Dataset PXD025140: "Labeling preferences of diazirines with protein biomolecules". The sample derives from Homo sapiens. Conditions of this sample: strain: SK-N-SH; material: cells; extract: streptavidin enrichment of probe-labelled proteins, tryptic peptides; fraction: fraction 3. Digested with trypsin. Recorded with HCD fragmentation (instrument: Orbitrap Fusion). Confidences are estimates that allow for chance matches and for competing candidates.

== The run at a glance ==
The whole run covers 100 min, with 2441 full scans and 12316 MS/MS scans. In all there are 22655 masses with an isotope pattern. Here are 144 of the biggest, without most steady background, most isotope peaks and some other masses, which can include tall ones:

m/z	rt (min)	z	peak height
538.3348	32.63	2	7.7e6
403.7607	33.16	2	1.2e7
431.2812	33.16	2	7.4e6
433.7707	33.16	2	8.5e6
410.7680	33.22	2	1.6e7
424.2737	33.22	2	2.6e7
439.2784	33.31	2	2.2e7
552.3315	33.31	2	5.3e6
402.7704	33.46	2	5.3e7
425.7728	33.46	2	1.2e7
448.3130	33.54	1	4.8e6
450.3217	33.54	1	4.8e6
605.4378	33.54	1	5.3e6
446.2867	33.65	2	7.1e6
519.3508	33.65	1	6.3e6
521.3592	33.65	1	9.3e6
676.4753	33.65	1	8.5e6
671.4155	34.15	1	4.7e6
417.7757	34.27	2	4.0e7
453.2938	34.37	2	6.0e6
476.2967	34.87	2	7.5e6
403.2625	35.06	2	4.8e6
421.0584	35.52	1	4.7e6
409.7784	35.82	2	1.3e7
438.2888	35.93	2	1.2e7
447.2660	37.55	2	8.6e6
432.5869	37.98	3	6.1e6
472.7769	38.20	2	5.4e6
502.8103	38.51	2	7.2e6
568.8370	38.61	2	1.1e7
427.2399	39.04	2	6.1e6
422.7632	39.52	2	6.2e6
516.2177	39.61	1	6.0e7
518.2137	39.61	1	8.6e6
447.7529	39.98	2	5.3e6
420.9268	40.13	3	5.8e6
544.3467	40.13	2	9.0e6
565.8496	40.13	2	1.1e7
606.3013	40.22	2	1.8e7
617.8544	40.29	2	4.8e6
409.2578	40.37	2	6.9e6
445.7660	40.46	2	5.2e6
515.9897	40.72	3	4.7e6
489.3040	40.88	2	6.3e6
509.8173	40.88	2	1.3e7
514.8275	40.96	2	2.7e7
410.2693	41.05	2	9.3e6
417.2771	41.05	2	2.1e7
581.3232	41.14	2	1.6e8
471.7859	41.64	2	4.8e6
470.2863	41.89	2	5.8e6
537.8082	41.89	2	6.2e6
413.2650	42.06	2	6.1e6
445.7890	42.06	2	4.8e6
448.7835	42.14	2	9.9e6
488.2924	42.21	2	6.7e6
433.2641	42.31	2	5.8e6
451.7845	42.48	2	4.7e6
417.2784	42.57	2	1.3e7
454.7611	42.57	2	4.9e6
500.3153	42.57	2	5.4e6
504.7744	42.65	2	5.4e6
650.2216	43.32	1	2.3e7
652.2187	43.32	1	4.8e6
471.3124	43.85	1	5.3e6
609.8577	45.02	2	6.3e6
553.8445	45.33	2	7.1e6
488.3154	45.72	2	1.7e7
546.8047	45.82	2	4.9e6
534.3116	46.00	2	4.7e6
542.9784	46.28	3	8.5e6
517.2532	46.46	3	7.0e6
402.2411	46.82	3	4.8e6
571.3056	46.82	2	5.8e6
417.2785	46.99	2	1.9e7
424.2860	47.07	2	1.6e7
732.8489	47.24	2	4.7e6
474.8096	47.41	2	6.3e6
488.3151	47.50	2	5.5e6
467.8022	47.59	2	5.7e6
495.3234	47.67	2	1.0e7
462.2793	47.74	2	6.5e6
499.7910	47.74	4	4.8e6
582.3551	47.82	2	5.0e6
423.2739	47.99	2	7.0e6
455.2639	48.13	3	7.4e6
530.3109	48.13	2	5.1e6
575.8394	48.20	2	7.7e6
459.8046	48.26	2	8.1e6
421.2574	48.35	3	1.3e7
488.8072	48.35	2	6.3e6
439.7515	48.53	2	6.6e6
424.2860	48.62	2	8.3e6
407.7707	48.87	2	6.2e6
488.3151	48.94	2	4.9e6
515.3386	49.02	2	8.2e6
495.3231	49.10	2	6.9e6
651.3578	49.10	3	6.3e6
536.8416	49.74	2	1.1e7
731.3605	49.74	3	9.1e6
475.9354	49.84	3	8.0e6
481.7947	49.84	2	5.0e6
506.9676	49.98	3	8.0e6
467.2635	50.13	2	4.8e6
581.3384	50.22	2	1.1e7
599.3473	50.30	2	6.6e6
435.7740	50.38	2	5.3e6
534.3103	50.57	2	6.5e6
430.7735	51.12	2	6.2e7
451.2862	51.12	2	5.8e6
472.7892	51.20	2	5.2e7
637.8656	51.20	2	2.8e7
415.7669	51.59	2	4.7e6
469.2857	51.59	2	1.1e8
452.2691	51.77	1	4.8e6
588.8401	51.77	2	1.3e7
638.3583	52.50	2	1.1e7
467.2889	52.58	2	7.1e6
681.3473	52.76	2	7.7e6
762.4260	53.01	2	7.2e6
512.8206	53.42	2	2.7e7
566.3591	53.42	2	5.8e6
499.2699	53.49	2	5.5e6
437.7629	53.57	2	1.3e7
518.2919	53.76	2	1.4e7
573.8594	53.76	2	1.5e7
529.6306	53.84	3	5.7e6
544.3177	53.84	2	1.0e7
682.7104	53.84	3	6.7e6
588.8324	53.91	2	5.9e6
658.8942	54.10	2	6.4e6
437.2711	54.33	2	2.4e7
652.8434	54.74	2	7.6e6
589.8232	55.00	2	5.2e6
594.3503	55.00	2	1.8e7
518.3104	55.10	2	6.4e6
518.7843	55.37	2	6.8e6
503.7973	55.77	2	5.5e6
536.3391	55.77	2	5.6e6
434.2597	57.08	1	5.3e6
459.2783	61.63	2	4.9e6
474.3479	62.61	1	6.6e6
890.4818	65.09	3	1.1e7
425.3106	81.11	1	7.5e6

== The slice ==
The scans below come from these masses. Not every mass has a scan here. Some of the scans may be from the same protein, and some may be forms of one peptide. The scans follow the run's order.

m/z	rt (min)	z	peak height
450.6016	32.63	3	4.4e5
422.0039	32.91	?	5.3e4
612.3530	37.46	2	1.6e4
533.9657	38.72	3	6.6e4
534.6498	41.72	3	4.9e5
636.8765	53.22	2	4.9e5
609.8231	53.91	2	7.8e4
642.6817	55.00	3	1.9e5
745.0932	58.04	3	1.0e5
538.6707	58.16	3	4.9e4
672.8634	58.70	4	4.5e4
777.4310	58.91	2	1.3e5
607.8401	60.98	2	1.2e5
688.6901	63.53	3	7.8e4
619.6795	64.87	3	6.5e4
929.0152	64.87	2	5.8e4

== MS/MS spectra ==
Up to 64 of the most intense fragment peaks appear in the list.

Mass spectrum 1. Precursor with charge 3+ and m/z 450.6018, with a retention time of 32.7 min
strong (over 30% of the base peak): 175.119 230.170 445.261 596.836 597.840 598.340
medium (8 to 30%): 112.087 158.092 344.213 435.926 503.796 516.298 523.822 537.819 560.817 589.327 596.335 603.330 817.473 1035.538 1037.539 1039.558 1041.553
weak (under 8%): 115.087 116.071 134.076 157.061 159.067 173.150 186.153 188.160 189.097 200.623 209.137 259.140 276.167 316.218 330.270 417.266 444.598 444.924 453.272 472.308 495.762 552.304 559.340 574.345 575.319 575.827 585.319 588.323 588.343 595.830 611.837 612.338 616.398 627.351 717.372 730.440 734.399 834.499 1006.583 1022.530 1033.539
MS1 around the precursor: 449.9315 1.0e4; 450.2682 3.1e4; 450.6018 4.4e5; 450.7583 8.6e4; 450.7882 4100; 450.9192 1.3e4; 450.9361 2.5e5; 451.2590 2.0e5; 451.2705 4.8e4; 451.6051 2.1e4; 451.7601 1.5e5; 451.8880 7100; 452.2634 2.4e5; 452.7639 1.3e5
Candidates, best first:
- [TMT6plex]-NTASNK[TMT6plex]TR	very strong, 99%
Protein: Large ribosomal subunit protein eL34 (RPL34, P49207)
Peak annotations:
230.17,cleaved tag
175.12,y1
445.26,b2
344.21,b1
516.30,b3
537.82,b6(2+)
603.33,b4
503.80,y7(2+)
158.09,y1-17
817.47,y5-17
112.09,R-17 immonium
259.14,y2-17
444.60,parent-18(3+)
417.27,a2
276.17,y2
616.40,y3-17
730.44,y4-17
453.27,y6(2+)
585.32,b4-18
717.37,b5
444.92,parent-17(3+)
588.34,b7(2+)
316.22,a1
834.50,y5
1006.58,y7
559.34,internal-SNK[TMT6plex]

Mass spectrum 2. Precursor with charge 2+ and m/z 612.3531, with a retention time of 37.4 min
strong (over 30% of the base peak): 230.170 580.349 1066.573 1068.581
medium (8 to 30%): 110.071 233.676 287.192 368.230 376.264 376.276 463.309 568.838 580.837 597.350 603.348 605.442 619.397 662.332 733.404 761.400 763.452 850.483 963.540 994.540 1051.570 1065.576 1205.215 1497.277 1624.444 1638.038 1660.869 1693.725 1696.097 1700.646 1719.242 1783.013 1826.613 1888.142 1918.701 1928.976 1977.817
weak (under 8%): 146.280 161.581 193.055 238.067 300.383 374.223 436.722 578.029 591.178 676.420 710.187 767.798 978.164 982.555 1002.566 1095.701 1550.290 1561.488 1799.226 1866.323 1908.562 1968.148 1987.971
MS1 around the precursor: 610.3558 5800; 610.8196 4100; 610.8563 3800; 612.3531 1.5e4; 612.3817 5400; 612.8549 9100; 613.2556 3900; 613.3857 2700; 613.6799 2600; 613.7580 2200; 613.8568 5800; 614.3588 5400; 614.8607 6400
Candidates, best first:
- [TMT6plex]-GSSSGGVK[TMT6plex]S	strong, 90%
Protein: Keratin, type II cytoskeletal 1 (KRT1, P04264) (or a close relative), a common contaminant
Peak annotations:
230.17,cleaved tag
761.40,b7
662.33,b6
733.40,a7
287.19,b1
619.40,y4
463.31,y2
763.45,y6
603.35,parent-18(2+)
850.48,y7
374.22,b2
676.42,y5

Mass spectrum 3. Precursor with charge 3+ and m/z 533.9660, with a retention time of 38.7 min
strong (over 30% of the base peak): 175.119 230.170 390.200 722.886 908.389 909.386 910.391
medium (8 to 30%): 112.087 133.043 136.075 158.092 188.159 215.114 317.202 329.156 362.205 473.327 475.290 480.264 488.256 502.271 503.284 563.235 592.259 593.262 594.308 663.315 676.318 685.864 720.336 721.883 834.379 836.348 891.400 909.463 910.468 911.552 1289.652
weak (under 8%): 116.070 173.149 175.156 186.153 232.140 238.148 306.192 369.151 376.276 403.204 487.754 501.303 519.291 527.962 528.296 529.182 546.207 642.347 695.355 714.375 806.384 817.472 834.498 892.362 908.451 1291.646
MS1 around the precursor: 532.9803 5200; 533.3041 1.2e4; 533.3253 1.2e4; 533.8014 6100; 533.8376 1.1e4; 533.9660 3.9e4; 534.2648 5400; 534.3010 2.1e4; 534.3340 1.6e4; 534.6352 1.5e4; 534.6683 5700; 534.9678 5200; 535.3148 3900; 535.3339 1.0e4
Compared with scan 1, the neutral mass is about 250.09 Da heavier. Shared peaks include that scan's y1 and y5. Shifted by that mass: scan 1's b1 to 594.31 (b3 here), b2 to 695.36 (b4 here).
Candidates, best first:
- [TMT6plex]-SYNTASNK[TMT6plex]TR	very strong, 99%
Protein: Large ribosomal subunit protein eL34 (RPL34, P49207)
Peak annotations:
230.17,cleaved tag
175.12,y1
158.09,y1-17
112.09,R-17 immonium
594.31,b3
480.26,b2
136.08,Y immonium
317.20,b1
817.47,y5-17
695.36,b4
528.30,parent-18(3+) isotope
834.50,y5
527.96,parent-18(3+)
642.35,y9(2+)

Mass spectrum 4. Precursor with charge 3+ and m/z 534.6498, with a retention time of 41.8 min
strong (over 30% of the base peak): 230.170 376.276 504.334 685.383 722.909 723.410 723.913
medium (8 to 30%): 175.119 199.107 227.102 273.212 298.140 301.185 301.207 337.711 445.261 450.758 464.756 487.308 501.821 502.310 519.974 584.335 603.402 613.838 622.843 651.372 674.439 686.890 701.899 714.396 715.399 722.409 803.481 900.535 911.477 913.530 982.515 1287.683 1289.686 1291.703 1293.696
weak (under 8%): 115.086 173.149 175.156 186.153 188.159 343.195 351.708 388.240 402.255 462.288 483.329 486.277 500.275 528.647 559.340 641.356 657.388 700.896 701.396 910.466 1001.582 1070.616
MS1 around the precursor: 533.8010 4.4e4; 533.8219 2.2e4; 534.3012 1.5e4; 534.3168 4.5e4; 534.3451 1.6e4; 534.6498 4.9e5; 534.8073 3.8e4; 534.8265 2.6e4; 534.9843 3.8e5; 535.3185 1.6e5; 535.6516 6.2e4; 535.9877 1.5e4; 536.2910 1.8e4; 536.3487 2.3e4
Candidates, best first:
- [TMT6plex]-ASGRTPEAVQK[TMT6plex]	very strong, 99%
Protein: Fatty acid synthase (FASN, P49327)
Peak annotations:
230.17,cleaved tag
504.33,y2
685.38,b5-17
376.28,y1
674.44,y4
603.40,y3
900.54,y6
301.19,b4(2+)
584.34,b4-17
911.48,b7-17
464.76,b7(2+)
227.10,internal-PE
301.21,b1
487.31,y2-17
613.84,b10(2+)
803.48,y5
982.52,b8-17
199.11,internal-TP
445.26,b3
651.37,y10(2+)
273.21,a1
298.14,internal-PEA
343.20,b5-17(2+)
1001.58,y7
351.71,b5(2+)
388.24,b2
500.28,b8(2+)
528.65,parent-18(3+)

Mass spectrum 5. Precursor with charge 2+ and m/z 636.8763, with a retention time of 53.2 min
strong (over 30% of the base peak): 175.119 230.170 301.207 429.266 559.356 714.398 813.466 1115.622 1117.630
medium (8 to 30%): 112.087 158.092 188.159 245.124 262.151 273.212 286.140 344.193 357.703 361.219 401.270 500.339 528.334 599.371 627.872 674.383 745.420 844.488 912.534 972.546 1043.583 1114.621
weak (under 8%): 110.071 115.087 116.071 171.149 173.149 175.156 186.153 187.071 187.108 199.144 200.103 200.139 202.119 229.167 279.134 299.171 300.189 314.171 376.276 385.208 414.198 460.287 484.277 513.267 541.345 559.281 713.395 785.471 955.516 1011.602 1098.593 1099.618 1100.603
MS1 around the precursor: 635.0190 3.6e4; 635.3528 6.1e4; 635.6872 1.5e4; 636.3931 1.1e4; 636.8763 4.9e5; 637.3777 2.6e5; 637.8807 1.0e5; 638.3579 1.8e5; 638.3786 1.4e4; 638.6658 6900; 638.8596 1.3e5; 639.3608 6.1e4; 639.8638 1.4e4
Candidates, best first:
- [TMT6plex]-AQVADVVVSR	very strong, 99%
Protein: Fatty acid synthase (FASN, P49327)
Peak annotations:
714.40,b5
230.17,cleaved tag
559.36,y5
175.12,y1
813.47,b6
429.27,b2
301.21,b1
912.53,b7
273.21,a1
245.12,y2-17
528.33,b3
745.42,y7
262.15,y2
972.55,y9
158.09,y1-17
844.49,y8
599.37,b4
627.87,parent-18(2+)
500.34,a3
286.14,internal-VAD
344.19,y3-17
361.22,y3
401.27,a2
112.09,R-17 immonium
674.38,y6
199.14,internal-VV
460.29,y4
187.11,internal-VS
385.21,internal-VADV
1011.60,b8
171.15,internal-VV-28
414.20,internal-QVAD
785.47,a6
187.07,internal-AD
314.17,internal-DVV
955.52,y9-17
299.17,internal-QVA
541.35,y5-18

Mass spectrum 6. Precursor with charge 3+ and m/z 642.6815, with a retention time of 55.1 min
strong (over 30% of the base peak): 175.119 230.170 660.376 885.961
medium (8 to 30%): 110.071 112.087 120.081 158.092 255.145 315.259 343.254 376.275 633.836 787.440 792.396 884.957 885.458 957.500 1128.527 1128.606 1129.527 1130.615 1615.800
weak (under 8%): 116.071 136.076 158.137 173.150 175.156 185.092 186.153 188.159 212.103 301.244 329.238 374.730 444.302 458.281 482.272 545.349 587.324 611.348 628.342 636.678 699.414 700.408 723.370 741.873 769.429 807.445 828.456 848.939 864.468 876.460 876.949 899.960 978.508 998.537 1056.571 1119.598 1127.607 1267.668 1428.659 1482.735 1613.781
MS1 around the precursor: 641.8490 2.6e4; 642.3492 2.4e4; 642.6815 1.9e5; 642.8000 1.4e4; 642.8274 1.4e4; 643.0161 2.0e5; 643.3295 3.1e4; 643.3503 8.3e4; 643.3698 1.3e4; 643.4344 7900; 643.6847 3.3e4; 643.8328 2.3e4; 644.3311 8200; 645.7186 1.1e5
Candidates, best first:
- [TMT6plex]-LTTDFGNAEK[TMT6plex]TDR	very strong, 99%
Protein: Transferrin receptor protein 1 (TFRC, P02786)
Peak annotations:
230.17,cleaved tag
175.12,y1
660.38,b4
120.08,F immonium
633.84,y9(2+)
343.25,b1
315.26,a1
792.40,y12(2+)
112.09,R-17 immonium
158.09,y1-17
374.73,y4(2+)
444.30,b2
864.47,b6
876.95,b12(2+) isotope
978.51,b7
1119.60,y8
741.87,y11(2+)
545.35,b3
876.46,b12(2+)
636.68,parent-18(3+)
1482.74,y11
807.45,b5

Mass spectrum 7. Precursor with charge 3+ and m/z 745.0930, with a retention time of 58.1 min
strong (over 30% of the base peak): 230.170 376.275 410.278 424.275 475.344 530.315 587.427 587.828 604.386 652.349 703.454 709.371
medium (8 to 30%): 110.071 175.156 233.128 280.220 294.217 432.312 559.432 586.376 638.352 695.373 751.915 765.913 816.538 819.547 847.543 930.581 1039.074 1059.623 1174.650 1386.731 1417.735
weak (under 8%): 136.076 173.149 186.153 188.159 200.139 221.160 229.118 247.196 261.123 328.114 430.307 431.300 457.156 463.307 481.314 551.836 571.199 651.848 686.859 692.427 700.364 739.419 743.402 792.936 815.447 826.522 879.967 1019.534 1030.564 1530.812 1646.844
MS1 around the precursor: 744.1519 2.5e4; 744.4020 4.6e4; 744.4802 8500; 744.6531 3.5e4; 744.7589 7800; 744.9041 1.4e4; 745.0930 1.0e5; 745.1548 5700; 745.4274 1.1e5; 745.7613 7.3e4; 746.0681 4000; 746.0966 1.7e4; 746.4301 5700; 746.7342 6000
Candidates, best first:
- [TMT6plex]-K[TMT6plex]PYPDDENLVEVK[TMT6plex]	very strong, 99%
Protein: Puromycin-sensitive aminopeptidase (NPEPPS, P55786) (or a close relative)
Peak annotations:
709.37,b8(2+)
230.17,cleaved tag
604.39,y3
587.83,b6(2+)
376.28,y1
703.45,y4
475.34,y2
587.43,b1
652.35,b7(2+)
530.32,b5(2+)
424.28,b3(2+)
765.91,b9(2+)
294.22,b1(2+)
816.54,y5
847.54,b3
559.43,a1
1174.65,b6
1417.74,b8
586.38,y3-18
930.58,y6
1386.73,y10
819.55,a3
1059.62,b5
233.13,internal-PY-28
328.11,internal-PDD
571.20,internal-PDDEN
1646.84,y12
815.45,b10(2+)
879.97,b11(2+)
229.12,internal-VE
457.16,internal-PDDE
739.42,parent-17(3+)
700.36,b8-18(2+)
1530.81,b9
136.08,Y immonium
261.12,internal-PY

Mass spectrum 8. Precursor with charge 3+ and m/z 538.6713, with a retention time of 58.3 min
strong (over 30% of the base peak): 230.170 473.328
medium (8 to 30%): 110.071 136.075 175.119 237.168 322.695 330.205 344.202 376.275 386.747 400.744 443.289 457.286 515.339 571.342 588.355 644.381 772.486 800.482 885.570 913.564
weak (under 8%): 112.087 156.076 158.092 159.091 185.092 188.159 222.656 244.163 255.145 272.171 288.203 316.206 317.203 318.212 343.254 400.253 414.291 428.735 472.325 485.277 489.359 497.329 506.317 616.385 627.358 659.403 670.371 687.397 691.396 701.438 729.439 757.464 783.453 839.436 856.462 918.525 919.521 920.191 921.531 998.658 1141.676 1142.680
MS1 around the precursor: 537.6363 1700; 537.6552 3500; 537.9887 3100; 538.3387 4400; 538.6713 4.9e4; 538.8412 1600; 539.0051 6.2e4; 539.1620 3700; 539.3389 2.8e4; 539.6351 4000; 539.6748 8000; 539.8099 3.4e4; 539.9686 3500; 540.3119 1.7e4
Candidates, best first:
- [TMT6plex]-RETALLIDPK[TMT6plex]	very strong, 99%
Protein: Puromycin-sensitive aminopeptidase (NPEPPS, P55786) (or a close relative)
Peak annotations:
473.33,y2
230.17,cleaved tag
376.28,y1
400.74,b5(2+)
457.29,b6(2+)
800.48,b5
237.17,y2(2+)
913.56,b6
571.34,b8(2+)
588.36,y3
344.20,b4(2+)
885.57,a6
772.49,a5
783.45,b5-17
687.40,b4
1142.68,b8 isotope
1141.68,b8
670.37,b4-17
112.09,R-17 immonium
701.44,y4
659.40,a4

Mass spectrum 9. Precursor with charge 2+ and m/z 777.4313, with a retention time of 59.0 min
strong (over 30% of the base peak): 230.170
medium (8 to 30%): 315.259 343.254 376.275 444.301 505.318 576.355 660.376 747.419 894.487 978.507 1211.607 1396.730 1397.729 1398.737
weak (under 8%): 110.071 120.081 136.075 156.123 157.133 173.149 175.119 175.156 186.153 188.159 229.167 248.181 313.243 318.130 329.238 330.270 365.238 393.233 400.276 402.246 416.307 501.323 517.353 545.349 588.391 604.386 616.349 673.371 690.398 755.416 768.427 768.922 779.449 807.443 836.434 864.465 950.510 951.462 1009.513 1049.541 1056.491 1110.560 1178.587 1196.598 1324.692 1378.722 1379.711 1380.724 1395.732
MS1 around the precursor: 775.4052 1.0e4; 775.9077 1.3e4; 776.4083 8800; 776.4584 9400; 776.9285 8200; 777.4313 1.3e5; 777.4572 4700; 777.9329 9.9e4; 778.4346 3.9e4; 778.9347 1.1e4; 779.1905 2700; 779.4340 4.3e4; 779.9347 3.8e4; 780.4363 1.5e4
Relative to scan 6, this peptide measures about 372.17 Da lighter. Recurring here: that scan's b1, b2, b3, b4, b5, b6 and b7. Shifted by that mass: that scan's y8 to 747.42 (y5 here), y11 to 1110.56 (y8 here).
Candidates, best first:
- [TMT6plex]-LTTDFGNAEK[TMT6plex]	very strong, 99%
Protein: Transferrin receptor protein 1 (TFRC, P02786)
Peak annotations:
230.17,cleaved tag
660.38,b4
343.25,b1
376.28,y1
315.26,a1
894.49,y6
1211.61,y9
747.42,y5
444.30,b2
576.36,y3
505.32,y2
978.51,b7
1110.56,y8
1178.59,b9
1009.51,y7
864.47,b6
807.44,b5
690.40,y4
545.35,b3
1049.54,b8
768.92,parent-17(2+)
416.31,a2
673.37,y4-17
768.43,parent-18(2+)
120.08,F immonium
779.45,a5
318.13,internal-TTD
950.51,a7
517.35,a3

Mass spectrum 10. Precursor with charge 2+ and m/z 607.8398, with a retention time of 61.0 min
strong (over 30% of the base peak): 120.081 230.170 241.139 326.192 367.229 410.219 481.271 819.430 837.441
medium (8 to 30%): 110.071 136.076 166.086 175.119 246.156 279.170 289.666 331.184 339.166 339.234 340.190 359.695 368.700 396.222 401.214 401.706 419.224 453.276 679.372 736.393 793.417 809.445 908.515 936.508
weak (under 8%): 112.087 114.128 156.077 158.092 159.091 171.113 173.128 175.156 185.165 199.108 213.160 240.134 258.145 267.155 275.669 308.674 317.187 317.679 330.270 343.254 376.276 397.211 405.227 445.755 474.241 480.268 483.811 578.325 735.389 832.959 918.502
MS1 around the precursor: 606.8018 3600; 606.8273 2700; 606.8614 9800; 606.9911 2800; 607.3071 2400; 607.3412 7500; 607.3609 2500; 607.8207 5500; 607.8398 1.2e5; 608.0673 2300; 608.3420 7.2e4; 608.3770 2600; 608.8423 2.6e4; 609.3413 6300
Candidates, best first:
- [TMT6plex]-HNPTGTVLF	very strong, 99%
Protein: Plasminogen activator inhibitor 1 (SERPINE1, P05121)
Peak annotations:
481.27,b2
410.22,b6-18(2+)
230.17,cleaved tag
837.44,b6
819.43,b6-18
120.08,F immonium
367.23,b1
368.70,b5(2+)
340.19,b4(2+)
359.70,b5-18(2+)
809.45,a6
736.39,b5
331.18,b4-18(2+)
166.09,y1
110.07,H immonium
936.51,b7
279.17,y2
419.22,b6(2+)
339.23,a1
908.52,a7
679.37,b4
453.28,a2
185.17,internal-VL-28
918.50,b7-18
199.11,internal-PT
258.15,internal-GTV
240.13,internal-GTV-18
171.11,internal-PT-28
213.16,internal-VL
578.33,b3

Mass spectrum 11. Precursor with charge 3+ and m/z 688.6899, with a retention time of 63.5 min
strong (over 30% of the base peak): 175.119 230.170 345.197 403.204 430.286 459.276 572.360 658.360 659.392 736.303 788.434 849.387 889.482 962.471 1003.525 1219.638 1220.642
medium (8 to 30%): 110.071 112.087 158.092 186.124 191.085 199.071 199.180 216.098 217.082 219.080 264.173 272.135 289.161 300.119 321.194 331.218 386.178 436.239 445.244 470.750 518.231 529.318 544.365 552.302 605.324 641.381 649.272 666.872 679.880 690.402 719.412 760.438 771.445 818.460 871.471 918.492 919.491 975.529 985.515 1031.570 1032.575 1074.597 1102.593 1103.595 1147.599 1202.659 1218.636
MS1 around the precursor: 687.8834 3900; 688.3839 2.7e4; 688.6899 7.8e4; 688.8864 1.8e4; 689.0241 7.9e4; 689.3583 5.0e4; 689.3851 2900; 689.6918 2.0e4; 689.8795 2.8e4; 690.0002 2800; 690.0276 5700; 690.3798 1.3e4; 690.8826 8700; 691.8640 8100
Candidates, best first:
- [TMT6plex]-TQISETNVILSMDNNR	very strong, 99%
Protein: Keratin, type II cytoskeletal 1 (KRT1, P04264) (or a close relative), a common contaminant
Peak annotations:
736.30,y6
849.39,y7
175.12,y1
1003.53,b7
572.36,b3
459.28,b2
403.20,y3
788.43,b5
962.47,y8
230.17,cleaved tag
889.48,b6
659.39,b4
649.27,y5
871.47,b6-18
216.10,internal-TN
158.09,y1-17
518.23,y4
1103.60,b8 isotope
641.38,b4-18
1102.59,b8
544.37,a3
975.53,a7
112.09,R-17 immonium
760.44,a5
386.18,y3-17
331.22,b1
272.14,y2-17
445.24,internal-ILSM
217.08,internal-SE
191.09,internal-SM-28
1074.60,a8
985.52,b7-18
289.16,y2
199.07,internal-SE-18
219.08,internal-SM

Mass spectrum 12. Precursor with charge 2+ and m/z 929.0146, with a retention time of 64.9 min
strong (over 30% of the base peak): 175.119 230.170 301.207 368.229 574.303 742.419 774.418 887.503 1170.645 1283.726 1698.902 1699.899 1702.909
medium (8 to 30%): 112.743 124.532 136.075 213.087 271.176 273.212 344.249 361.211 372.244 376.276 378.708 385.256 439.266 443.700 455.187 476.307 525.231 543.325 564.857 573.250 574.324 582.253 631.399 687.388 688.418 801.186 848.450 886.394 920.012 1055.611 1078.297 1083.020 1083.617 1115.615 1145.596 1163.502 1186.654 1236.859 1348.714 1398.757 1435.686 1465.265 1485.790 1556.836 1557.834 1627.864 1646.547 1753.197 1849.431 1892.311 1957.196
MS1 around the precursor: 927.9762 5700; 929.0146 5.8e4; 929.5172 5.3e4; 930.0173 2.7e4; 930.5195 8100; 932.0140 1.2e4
Candidates, best first:
- [TMT6plex]-AASDISLLDAQSAPLR	very strong, 99%
Protein: Beta-lactoglobulin (LGB, P02754, Bos taurus), a common contaminant
Peak annotations:
742.42,y7
574.30,b4
230.17,cleaved tag
774.42,b6
175.12,y1
301.21,b1
368.23,y3-17
1283.73,y12
887.50,b7
1170.65,y11
273.21,a1
687.39,b5
1115.62,b9
1557.83,y15 isotope
385.26,y3
372.24,b2
1083.62,y10
920.01,parent-18(2+)
1186.65,b10
1556.84,y15
344.25,a2
543.33,y5
1398.76,y13
1485.79,y14
439.27,y4-17
271.18,y2-17

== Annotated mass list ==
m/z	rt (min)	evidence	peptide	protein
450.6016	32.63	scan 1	[TMT6plex]-NTASNK[TMT6plex]TR	RPL34
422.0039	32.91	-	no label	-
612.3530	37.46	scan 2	[TMT6plex]-GSSSGGVK[TMT6plex]S	KRT1 (or a close relative), a contaminant
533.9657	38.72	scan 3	[TMT6plex]-SYNTASNK[TMT6plex]TR	RPL34
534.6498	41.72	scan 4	[TMT6plex]-ASGRTPEAVQK[TMT6plex]	FASN
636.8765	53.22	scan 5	[TMT6plex]-AQVADVVVSR	FASN
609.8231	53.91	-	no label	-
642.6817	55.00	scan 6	[TMT6plex]-LTTDFGNAEK[TMT6plex]TDR	TFRC
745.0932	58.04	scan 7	[TMT6plex]-K[TMT6plex]PYPDDENLVEVK[TMT6plex]	NPEPPS (or a close relative)
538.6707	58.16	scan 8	[TMT6plex]-RETALLIDPK[TMT6plex]	NPEPPS (or a close relative)
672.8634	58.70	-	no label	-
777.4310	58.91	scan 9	[TMT6plex]-LTTDFGNAEK[TMT6plex]	TFRC
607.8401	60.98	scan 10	[TMT6plex]-HNPTGTVLF	SERPINE1
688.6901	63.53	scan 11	[TMT6plex]-TQISETNVILSMDNNR	KRT1 (or a close relative), a contaminant
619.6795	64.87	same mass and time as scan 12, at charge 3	[TMT6plex]-AASDISLLDAQSAPLR	LGB of Bos taurus, a contaminant
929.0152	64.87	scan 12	[TMT6plex]-AASDISLLDAQSAPLR	LGB of Bos taurus, a contaminant

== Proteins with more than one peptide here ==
- Scans 1 and 3: 2 peptides of Large ribosomal subunit protein eL34 (RPL34, P49207). These scans cover residues 12-21 of its 117 residues.
- Scans 2 and 11: 2 peptides of Keratin, type II cytoskeletal 1 (KRT1, P04264), a common contaminant. These scans cover residues 328-343 and 617-625 of its 644 residues.
- Scans 4 and 5: 2 peptides of Fatty acid synthase (FASN, P49327). These scans cover residues 426-436 and 1073-1082 of its 2511 residues.
- Scans 6 and 9: 2 peptides of Transferrin receptor protein 1 (TFRC, P02786). These scans cover residues 656-668 of its 760 residues.
- Scans 7 and 8: 2 peptides of Puromycin-sensitive aminopeptidase (NPEPPS, P55786). These scans cover residues 222-234 and 327-336 of its 919 residues. Each could also come from a close relative.